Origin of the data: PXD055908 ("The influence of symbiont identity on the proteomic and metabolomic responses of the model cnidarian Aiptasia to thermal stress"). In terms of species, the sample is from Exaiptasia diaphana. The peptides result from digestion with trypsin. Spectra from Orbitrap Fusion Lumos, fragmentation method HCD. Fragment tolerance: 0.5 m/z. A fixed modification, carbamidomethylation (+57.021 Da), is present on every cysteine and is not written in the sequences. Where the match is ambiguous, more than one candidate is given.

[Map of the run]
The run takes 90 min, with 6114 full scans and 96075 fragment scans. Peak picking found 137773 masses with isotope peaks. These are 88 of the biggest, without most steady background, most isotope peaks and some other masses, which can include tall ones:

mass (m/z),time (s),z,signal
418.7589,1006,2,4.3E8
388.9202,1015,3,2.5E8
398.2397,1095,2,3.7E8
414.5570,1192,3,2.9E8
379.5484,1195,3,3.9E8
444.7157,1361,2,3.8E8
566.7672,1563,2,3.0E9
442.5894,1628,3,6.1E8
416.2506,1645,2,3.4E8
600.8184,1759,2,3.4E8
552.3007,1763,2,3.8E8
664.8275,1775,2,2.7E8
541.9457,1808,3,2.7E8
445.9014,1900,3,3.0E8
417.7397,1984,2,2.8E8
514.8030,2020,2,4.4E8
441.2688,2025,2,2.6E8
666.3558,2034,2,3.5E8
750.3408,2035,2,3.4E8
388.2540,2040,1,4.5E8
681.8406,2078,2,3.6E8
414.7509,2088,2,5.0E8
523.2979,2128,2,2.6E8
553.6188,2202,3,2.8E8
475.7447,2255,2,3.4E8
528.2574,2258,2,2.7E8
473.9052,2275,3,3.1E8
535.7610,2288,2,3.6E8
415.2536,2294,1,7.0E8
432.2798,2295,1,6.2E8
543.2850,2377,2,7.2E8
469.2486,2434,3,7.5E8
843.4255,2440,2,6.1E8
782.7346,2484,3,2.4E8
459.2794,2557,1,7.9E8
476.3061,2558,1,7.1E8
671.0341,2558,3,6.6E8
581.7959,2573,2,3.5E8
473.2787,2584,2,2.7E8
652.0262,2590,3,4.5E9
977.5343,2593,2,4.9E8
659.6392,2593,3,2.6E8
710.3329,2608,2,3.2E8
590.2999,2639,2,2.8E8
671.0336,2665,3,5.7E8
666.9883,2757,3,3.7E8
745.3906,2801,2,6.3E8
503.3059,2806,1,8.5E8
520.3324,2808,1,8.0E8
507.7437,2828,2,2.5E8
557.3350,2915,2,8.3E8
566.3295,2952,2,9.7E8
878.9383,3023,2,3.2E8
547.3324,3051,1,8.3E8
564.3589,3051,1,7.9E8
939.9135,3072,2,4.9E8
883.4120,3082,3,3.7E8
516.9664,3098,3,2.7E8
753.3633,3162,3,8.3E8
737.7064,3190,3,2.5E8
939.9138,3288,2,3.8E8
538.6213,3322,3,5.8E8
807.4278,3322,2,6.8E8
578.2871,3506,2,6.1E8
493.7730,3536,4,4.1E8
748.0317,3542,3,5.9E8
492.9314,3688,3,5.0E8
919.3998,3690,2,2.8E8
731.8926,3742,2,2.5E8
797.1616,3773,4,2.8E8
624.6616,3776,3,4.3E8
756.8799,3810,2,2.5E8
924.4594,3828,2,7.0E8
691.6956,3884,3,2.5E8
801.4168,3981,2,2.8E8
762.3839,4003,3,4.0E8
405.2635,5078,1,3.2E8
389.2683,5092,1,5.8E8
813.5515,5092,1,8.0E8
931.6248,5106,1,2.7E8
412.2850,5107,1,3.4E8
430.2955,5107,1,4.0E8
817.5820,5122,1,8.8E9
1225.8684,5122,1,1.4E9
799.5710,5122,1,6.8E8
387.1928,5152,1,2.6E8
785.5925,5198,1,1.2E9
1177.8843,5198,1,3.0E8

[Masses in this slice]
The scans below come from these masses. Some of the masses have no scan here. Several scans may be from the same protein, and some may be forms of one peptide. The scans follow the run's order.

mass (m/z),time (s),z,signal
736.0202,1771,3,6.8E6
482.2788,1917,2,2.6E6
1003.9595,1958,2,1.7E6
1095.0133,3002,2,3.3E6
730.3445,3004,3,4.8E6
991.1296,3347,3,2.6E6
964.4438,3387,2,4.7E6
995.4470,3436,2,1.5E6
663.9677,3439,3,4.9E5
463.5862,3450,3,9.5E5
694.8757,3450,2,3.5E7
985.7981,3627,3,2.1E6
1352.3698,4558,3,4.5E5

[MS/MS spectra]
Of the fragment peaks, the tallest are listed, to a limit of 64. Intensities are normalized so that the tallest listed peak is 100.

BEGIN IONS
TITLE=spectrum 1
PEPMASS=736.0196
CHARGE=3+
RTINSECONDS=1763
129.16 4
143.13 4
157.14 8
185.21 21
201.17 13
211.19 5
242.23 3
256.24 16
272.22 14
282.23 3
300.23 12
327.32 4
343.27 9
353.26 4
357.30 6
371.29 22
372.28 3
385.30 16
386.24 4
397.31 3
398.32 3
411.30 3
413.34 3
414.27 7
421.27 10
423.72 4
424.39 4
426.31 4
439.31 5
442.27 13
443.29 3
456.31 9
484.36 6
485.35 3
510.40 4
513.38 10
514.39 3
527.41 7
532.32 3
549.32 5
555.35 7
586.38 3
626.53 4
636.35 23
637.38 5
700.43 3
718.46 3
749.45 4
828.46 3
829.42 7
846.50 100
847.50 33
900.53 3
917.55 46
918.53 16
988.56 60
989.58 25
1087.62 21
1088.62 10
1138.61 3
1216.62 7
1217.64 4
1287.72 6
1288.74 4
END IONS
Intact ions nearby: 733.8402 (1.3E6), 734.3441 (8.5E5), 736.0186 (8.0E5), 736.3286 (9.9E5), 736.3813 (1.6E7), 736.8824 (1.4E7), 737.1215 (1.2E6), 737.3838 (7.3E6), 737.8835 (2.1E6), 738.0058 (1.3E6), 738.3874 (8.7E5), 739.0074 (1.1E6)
Proposed peptides:
1. QLEQAQQELSSASSEEDKAK: 0.60
Annotated peaks:
m/z 129.16: y1-H2O
m/z 201.17: y2-NH3
m/z 242.23: b2
m/z 343.27: a3
m/z 353.26: b3-H2O
m/z 371.29: b3
m/z 372.28: b3 isotope
m/z 626.53: y12++
m/z 1138.61: y11

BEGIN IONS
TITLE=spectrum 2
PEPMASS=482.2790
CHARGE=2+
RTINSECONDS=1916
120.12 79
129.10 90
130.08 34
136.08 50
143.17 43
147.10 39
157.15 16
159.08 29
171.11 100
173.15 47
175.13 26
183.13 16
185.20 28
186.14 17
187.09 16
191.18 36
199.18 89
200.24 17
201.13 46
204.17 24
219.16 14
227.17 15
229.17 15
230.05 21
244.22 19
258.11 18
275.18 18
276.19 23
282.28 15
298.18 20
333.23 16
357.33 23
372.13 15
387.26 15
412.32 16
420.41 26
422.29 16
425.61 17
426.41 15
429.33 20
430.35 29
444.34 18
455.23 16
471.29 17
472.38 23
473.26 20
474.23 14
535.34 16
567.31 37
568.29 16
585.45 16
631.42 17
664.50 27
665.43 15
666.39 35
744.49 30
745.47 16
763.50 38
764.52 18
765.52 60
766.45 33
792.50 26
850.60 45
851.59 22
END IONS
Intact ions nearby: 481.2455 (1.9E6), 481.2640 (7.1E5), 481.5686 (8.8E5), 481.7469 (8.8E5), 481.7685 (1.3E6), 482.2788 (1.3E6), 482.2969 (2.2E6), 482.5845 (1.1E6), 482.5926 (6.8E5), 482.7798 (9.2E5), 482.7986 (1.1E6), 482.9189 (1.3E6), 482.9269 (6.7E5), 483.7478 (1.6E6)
Proposed peptides:
1. VVVVFTDGK: 0.99
Annotated peaks:
m/z 120.12: Imm-F
m/z 129.10: y1-H2O
m/z 147.10: y1
m/z 171.11: a2
m/z 199.18: b2
m/z 204.17: y2
m/z 298.18: b3
m/z 567.31: y5
m/z 568.29: y5 isotope
m/z 666.39: y6
m/z 765.52: y7
m/z 766.45: y7 isotope

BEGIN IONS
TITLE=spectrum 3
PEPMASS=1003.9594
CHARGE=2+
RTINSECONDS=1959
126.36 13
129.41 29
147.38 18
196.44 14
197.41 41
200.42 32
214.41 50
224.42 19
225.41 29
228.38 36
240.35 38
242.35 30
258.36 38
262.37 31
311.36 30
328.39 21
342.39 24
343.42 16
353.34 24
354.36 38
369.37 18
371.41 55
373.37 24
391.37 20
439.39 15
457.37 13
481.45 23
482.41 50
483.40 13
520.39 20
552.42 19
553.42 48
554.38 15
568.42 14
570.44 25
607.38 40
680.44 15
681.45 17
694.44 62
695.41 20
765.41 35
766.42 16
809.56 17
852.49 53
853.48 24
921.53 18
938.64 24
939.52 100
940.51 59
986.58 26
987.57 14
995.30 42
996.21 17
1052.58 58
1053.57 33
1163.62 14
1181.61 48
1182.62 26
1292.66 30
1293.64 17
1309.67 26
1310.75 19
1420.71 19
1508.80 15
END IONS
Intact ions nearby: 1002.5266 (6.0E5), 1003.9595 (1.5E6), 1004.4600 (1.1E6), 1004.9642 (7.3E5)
Proposed peptides:
1. QLEQAQQELSSASSEEDK: 0.99
Annotated peaks:
m/z 147.38: y1
m/z 214.41: a2
m/z 242.35: b2
m/z 262.37: y2
m/z 353.34: b3-H2O
m/z 354.36: b3-NH3
m/z 371.41: b3
m/z 373.37: y3-H2O
m/z 391.37: y3
m/z 481.45: b4-H2O
m/z 482.41: b4-NH3
m/z 483.40: b4-NH3 isotope
m/z 520.39: y4
m/z 552.42: b5-H2O
m/z 553.42: b5-NH3
m/z 554.38: b5-NH3 isotope
m/z 570.44: b5
m/z 607.38: y5
m/z 680.44: b6-H2O
m/z 681.45: b6-NH3
m/z 694.44: y6
m/z 695.41: y6 isotope
m/z 765.41: y7
m/z 766.42: y7 isotope
m/z 809.56: b7-NH3
m/z 852.49: y8
m/z 853.48: y8 isotope
m/z 921.53: y9-H2O
m/z 938.64: b8-NH3
m/z 939.52: y9
m/z 940.51: y9 isotope
m/z 995.30: precursor-H2O++
m/z 1052.58: y10
m/z 1053.57: y10 isotope
m/z 1163.62: y11-H2O
m/z 1181.61: y11
m/z 1182.62: y11 isotope
m/z 1292.66: y12-NH3
m/z 1293.64: y12-NH3 isotope
m/z 1309.67: y12
m/z 1310.75: y12 isotope
m/z 1420.71: y13-NH3
m/z 1508.80: y14

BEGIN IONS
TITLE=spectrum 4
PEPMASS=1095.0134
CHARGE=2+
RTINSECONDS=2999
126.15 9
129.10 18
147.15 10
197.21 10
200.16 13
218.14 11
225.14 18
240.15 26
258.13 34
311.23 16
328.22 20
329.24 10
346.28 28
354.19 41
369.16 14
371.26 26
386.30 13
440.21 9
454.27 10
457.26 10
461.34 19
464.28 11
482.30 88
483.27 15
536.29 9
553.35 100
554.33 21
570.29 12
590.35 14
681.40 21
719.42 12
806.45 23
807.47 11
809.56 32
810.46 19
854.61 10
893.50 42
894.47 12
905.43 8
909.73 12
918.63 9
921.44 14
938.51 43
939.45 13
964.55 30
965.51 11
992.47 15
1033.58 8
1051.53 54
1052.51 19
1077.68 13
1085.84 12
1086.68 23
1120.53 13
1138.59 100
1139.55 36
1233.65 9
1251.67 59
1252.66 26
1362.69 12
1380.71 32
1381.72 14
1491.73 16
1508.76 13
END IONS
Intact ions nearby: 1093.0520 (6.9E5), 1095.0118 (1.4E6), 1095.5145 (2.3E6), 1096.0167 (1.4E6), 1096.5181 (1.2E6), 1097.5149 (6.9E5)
Proposed peptides:
1. [-17.0265]-QLEQAQQELSSASSEEDKAK: 0.99
Annotated peaks:
m/z 129.10: y1-H2O
m/z 147.15: y1
m/z 197.21: a2
m/z 200.16: y2-H2O
m/z 218.14: y2
m/z 225.14: b2
m/z 328.22: y3-H2O
m/z 346.28: y3
m/z 354.19: b3
m/z 454.27: a4
m/z 461.34: y4
m/z 464.28: b4-H2O
m/z 482.30: b4
m/z 483.27: b4 isotope
m/z 536.29: b5-NH3
m/z 553.35: b5
m/z 554.33: b5 isotope
m/z 590.35: y5
m/z 681.40: b6
m/z 719.42: y6
m/z 806.45: y7
m/z 807.47: y7 isotope
m/z 809.56: b7
m/z 810.46: b7 isotope
m/z 854.61: y16++
m/z 893.50: y8
m/z 894.47: y8 isotope
m/z 918.63: y17++
m/z 921.44: b8-NH3
m/z 938.51: b8
m/z 939.45: b8 isotope
m/z 964.55: y9
m/z 965.51: y9 isotope
m/z 1033.58: b9-H2O or y10-H2O
m/z 1051.53: y10 or b9
m/z 1120.53: y11-H2O or b10-H2O
m/z 1138.59: y11
m/z 1139.55: y11 isotope
m/z 1233.65: y12-H2O
m/z 1251.67: y12
m/z 1252.66: y12 isotope
m/z 1362.69: y13-H2O
m/z 1380.71: y13
m/z 1381.72: y13 isotope
m/z 1491.73: y14-NH3
m/z 1508.76: y14

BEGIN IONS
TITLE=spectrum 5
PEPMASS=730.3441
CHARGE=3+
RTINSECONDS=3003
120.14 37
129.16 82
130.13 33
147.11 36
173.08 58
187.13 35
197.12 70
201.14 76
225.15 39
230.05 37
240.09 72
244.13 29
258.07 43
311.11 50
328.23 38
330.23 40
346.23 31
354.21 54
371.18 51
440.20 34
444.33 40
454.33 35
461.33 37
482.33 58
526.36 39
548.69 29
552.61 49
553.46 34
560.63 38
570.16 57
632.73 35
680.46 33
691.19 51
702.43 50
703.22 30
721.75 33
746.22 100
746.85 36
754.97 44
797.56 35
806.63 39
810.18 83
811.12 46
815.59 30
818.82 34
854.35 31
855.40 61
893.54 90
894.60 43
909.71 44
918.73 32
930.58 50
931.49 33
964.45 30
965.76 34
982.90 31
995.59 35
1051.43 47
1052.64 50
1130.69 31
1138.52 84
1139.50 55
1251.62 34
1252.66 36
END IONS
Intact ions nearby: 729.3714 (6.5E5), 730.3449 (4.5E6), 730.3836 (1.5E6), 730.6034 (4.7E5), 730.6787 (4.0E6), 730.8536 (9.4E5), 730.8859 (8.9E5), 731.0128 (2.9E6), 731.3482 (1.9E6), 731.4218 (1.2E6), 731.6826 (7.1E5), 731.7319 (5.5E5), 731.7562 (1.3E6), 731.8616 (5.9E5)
The same neutral mass as scan 4, at another charge and at about the same time. Shared peaks include scan 4's y3, y4, y7, y8, y9, y12, y16++ and y17++.
Proposed peptides:
1. [-17.0265]-QLEQAQQELSSASSEEDKAK: 0.99
Annotated peaks:
m/z 147.11: y1
m/z 197.12: a2
m/z 225.15: b2
m/z 328.23: y3-H2O
m/z 346.23: y3
m/z 354.21: b3
m/z 461.33: y4
m/z 482.33: b4
m/z 526.36: y10++
m/z 691.19: y13++
m/z 754.97: y14++
m/z 806.63: y7
m/z 818.82: y15++
m/z 854.35: y16++
m/z 893.54: y8
m/z 894.60: y8 isotope
m/z 918.73: y17++
m/z 964.45: y9
m/z 982.90: y18++
m/z 1051.43: y10 or b9
m/z 1138.52: y11 or b10
m/z 1251.62: y12

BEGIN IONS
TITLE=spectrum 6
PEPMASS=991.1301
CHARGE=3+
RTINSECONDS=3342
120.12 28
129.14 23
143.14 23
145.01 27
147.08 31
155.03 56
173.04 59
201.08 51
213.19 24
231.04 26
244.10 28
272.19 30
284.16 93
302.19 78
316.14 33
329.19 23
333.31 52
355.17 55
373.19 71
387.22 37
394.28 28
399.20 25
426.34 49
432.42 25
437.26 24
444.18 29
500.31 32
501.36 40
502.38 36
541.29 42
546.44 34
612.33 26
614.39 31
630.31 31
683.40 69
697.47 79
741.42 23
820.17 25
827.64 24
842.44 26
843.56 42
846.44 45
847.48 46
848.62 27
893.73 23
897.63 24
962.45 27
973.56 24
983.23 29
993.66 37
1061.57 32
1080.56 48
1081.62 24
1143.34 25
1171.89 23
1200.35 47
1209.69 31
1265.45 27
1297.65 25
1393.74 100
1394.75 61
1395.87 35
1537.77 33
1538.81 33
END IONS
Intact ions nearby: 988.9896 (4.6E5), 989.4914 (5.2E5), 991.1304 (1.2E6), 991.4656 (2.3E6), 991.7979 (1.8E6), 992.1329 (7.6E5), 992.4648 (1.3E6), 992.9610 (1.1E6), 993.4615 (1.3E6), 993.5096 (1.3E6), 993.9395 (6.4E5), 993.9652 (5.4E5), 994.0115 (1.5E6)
Proposed peptides:
1. ATEAAEGGPAM[+15.9949]ALTFGSPSESFYHNVSVK: 0.98
Annotated peaks:
m/z 120.12: Imm-F
m/z 129.14: y1-H2O
m/z 147.08: y1
m/z 173.04: b2
m/z 284.16: b3-H2O
m/z 302.19: b3
m/z 333.31: y3
m/z 355.17: b4-H2O
m/z 373.19: b4
m/z 432.42: y4
m/z 444.18: b5
m/z 546.44: y5
m/z 612.33: b7-H2O
m/z 630.31: b7
m/z 683.40: y6
m/z 697.47: y12++
m/z 846.44: y7
m/z 893.73: y16++
m/z 993.66: y8
m/z 1080.56: y9
m/z 1081.62: y9 isotope
m/z 1143.34: y21++
m/z 1171.89: y22++
m/z 1200.35: y23++
m/z 1209.69: y10
m/z 1393.74: y12
m/z 1394.75: y12 isotope
m/z 1537.77: y14
m/z 1538.81: y14 isotope

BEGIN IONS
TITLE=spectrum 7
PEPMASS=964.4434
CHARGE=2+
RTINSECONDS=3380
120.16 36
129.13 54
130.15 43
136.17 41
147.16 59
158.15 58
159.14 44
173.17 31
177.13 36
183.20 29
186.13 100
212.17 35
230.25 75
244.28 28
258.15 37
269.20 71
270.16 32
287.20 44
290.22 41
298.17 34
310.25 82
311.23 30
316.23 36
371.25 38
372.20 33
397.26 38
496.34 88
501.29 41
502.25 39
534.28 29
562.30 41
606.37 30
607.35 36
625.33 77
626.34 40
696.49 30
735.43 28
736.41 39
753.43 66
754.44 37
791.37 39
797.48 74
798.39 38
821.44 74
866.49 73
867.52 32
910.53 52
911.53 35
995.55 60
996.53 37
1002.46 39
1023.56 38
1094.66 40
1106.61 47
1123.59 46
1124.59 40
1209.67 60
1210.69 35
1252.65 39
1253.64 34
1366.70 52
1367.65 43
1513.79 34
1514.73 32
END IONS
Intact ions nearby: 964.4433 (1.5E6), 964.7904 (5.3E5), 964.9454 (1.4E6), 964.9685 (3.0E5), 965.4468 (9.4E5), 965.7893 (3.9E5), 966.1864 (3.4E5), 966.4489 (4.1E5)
Proposed peptides:
1. NATQFNEQELQEWYK: 0.99
Annotated peaks:
m/z 120.16: Imm-F
m/z 129.13: y1-H2O
m/z 136.17: Imm-Y
m/z 147.16: y1
m/z 158.15: a2
m/z 159.14: Imm-W
m/z 186.13: b2
m/z 269.20: b3-H2O
m/z 287.20: b3
m/z 310.25: y2
m/z 397.26: b4-H2O
m/z 496.34: y3
m/z 534.28: a5
m/z 562.30: b5
m/z 625.33: y4
m/z 626.34: y4 isotope
m/z 735.43: y5-H2O
m/z 753.43: y5
m/z 754.44: y5 isotope
m/z 821.44: y12++
m/z 866.49: y6
m/z 867.52: y6 isotope
m/z 995.55: y7
m/z 996.53: y7 isotope
m/z 1123.59: y8
m/z 1124.59: y8 isotope
m/z 1252.65: y9
m/z 1253.64: y9 isotope
m/z 1366.70: y10
m/z 1367.65: y10 isotope
m/z 1513.79: y11
m/z 1514.73: y11 isotope

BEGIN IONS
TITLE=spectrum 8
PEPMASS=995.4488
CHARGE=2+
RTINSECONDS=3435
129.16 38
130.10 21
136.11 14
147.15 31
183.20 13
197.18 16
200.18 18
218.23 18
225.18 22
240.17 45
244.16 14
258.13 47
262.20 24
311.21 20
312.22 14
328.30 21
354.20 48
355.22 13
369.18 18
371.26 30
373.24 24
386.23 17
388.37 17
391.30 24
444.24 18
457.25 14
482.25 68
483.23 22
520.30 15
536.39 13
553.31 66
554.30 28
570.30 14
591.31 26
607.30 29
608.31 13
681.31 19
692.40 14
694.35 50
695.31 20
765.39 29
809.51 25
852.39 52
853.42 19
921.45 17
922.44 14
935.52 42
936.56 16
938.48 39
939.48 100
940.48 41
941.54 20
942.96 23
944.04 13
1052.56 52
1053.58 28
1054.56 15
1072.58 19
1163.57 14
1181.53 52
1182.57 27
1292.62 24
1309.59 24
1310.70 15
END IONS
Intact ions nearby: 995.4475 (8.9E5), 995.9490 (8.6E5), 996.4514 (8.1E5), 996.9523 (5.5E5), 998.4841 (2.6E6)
Against scan 3, the neutral mass is about 17.02 Da lighter. The peaks in common include that scan's y5, y6, y7, y8, y9, y10, y11 and y12. Shifted by that mass: that scan's b2 to 225.18, b3 to 354.20, b5 to 553.31.
Proposed peptides:
1. [-17.0265]-QLEQAQQELSSASSEEDK: 0.99
Annotated peaks:
m/z 129.16: y1-H2O
m/z 147.15: y1
m/z 197.18: a2
m/z 225.18: b2
m/z 244.16: y2-H2O
m/z 262.20: y2
m/z 354.20: b3
m/z 355.22: b3 isotope
m/z 373.24: y3-H2O
m/z 391.30: y3
m/z 482.25: b4
m/z 483.23: b4 isotope
m/z 520.30: y4
m/z 536.39: b5-NH3
m/z 553.31: b5
m/z 554.30: b5 isotope
m/z 591.31: y11++
m/z 607.30: y5
m/z 608.31: y5 isotope
m/z 681.31: b6
m/z 694.35: y6
m/z 695.31: y6 isotope
m/z 765.39: y7
m/z 809.51: b7
m/z 852.39: y8
m/z 853.42: y8 isotope
m/z 921.45: b8-NH3 or y9-H2O
m/z 938.48: b8
m/z 939.48: y9
m/z 940.48: y9 isotope
m/z 1052.56: y10
m/z 1053.58: y10 isotope
m/z 1163.57: y11-H2O
m/z 1181.53: y11
m/z 1182.57: y11 isotope
m/z 1292.62: y12-NH3
m/z 1309.59: y12
m/z 1310.70: y12 isotope

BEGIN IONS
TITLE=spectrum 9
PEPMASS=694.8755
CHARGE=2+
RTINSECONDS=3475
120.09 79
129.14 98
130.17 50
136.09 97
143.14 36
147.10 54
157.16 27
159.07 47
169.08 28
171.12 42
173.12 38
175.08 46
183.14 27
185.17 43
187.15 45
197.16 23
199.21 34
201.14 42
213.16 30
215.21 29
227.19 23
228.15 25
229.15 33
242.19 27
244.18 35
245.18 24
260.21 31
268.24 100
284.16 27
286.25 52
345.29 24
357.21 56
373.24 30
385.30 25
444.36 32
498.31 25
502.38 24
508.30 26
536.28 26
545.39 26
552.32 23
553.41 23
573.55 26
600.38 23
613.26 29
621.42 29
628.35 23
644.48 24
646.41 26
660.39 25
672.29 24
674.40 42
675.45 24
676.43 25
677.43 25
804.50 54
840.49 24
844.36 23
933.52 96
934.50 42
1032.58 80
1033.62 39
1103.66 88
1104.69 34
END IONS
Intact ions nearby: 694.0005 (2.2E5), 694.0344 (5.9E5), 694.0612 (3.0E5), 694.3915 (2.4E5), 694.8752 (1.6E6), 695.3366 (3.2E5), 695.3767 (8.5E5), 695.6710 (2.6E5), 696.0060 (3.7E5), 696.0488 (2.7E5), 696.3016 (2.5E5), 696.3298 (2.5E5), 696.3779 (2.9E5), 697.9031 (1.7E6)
Proposed peptides:
1. ATIAVECAEALLK: 0.99
Annotated peaks:
m/z 129.14: y1-H2O
m/z 147.10: y1
m/z 173.12: b2
m/z 242.19: y2-H2O
m/z 260.21: y2
m/z 268.24: b3-H2O
m/z 286.25: b3
m/z 357.21: b4
m/z 373.24: y3
m/z 444.36: y4
m/z 552.32: y10++
m/z 573.55: y5
m/z 644.48: y6
m/z 804.50: y7
m/z 933.52: y8
m/z 934.50: y8 isotope
m/z 1032.58: y9
m/z 1033.62: y9 isotope
m/z 1103.66: y10
m/z 1104.69: y10 isotope

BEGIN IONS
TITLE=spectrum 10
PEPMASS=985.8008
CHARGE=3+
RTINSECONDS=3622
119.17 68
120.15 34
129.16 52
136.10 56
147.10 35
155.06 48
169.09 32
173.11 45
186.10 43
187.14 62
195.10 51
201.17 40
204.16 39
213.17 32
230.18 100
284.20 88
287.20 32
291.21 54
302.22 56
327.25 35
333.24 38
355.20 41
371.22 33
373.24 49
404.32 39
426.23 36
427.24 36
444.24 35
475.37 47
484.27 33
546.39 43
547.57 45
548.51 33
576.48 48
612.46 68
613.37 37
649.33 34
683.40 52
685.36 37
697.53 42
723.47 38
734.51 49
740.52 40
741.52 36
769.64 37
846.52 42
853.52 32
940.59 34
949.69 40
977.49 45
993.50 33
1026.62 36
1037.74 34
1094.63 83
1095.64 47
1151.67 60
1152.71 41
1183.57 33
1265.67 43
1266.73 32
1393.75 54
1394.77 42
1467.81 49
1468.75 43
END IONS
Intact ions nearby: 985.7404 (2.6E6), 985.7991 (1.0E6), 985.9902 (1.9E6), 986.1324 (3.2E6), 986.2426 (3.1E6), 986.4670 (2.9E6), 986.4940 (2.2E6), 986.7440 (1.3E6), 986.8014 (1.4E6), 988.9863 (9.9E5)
Relative to scan 6, this peptide measures about 15.99 Da lighter. The peaks in common include that scan's b5, y1, y3, y5, y6, y7, y8 and y12.
Proposed peptides:
1. ATEAAEGGPAMALTFGSPSESFYHNVSVK: 0.99
Annotated peaks:
m/z 120.15: Imm-F
m/z 129.16: y1-H2O
m/z 136.10: Imm-Y
m/z 147.10: y1
m/z 173.11: b2
m/z 284.20: b3-H2O
m/z 302.22: b3
m/z 333.24: y3
m/z 355.20: b4-H2O
m/z 373.24: b4
m/z 426.23: b5-H2O
m/z 444.24: b5
m/z 546.39: y5
m/z 683.40: y6
m/z 769.64: y14++
m/z 846.52: y7
m/z 993.50: y8
m/z 1393.75: y12
m/z 1394.77: y12 isotope

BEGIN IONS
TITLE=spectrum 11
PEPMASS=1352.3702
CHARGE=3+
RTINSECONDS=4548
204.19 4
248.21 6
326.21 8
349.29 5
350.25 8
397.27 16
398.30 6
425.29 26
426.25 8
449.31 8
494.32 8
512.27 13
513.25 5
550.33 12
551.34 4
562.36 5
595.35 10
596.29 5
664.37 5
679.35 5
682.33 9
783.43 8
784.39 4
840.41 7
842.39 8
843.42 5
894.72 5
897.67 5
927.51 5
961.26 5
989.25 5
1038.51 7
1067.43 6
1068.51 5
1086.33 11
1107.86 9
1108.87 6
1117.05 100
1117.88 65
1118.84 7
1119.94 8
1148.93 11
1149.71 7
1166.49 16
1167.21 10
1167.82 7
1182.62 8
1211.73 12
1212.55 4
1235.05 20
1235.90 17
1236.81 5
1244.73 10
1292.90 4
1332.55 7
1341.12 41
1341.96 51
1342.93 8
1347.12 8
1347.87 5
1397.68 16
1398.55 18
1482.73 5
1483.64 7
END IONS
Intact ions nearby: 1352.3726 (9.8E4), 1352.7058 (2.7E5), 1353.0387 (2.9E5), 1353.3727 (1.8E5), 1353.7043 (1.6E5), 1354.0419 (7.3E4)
Proposed peptides:
1. [-17.0265]-QVDVSTSTGSFGILPDHVPTLQTIRPGILTVYEGGSTTK: 0.90
Annotated peaks:
m/z 248.21: y2
m/z 326.21: b3
m/z 349.29: y3
m/z 397.27: a4
m/z 425.29: b4
m/z 426.25: b4 isotope
m/z 494.32: b5-H2O
m/z 512.27: b5
m/z 513.25: b5 isotope
m/z 550.33: y6
m/z 551.34: y6 isotope
m/z 595.35: b6-H2O
m/z 679.35: y7
m/z 682.33: b7-H2O
m/z 783.43: b8-H2O
m/z 840.41: b9-H2O
m/z 842.39: y8
m/z 843.42: y8 isotope
m/z 927.51: b10-H2O
m/z 1107.86: y21-H2O++
m/z 1117.05: y21++
m/z 1166.49: y22++
m/z 1182.62: b23++
m/z 1235.05: y23++
m/z 1244.73: b13-H2O
m/z 1341.12: y25++
m/z 1397.68: y26++

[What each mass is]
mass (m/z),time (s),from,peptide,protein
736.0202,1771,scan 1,QLEQAQQELSSASSEEDKAK (uncertain),"ATP synthase F(1) complex subunit delta, mitochondrial (A0A913WY29), if the peptide is right"
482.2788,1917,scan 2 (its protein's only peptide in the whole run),VVVVFTDGK,VWFA domain-containing protein (A0A913YJE6) (rests on one peptide)
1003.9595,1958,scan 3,QLEQAQQELSSASSEEDK,"ATP synthase F(1) complex subunit delta, mitochondrial (A0A913WY29)"
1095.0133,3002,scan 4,[-17.0265]-QLEQAQQELSSASSEEDKAK,"ATP synthase F(1) complex subunit delta, mitochondrial (A0A913WY29)"
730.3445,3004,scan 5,[-17.0265]-QLEQAQQELSSASSEEDKAK,"ATP synthase F(1) complex subunit delta, mitochondrial (A0A913WY29)"
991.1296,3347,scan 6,ATEAAEGGPAM[+15.9949]ALTFGSPSESFYHNVSVK,"ATP synthase F(1) complex subunit delta, mitochondrial (A0A913WY29)"
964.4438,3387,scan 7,NATQFNEQELQEWYK,EF-hand domain-containing protein (A0A913YF21)
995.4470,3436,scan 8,[-17.0265]-QLEQAQQELSSASSEEDK,"ATP synthase F(1) complex subunit delta, mitochondrial (A0A913WY29)"
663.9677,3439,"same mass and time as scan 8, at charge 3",[-17.0265]-QLEQAQQELSSASSEEDK,"ATP synthase F(1) complex subunit delta, mitochondrial (A0A913WY29)"
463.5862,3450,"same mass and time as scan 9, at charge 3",ATIAVECAEALLK,"ATP synthase F(1) complex subunit delta, mitochondrial (A0A913WY29)"
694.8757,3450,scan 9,ATIAVECAEALLK,"ATP synthase F(1) complex subunit delta, mitochondrial (A0A913WY29)"
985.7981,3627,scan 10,ATEAAEGGPAMALTFGSPSESFYHNVSVK,"ATP synthase F(1) complex subunit delta, mitochondrial (A0A913WY29)"
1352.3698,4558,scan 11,[-17.0265]-QVDVSTSTGSFGILPDHVPTLQTIRPGILTVYEGGSTTK,"ATP synthase F(1) complex subunit delta, mitochondrial (A0A913WY29)"

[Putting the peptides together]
- Scans 3, 4, 5, 6, 8, 9, 10 and 11: 5 peptides of ATP synthase F(1) complex subunit delta, mitochondrial (A0A913WY29). These scans cover residues 25-92 and 129-161 of its 164 residues. Scan 1 may belong here too.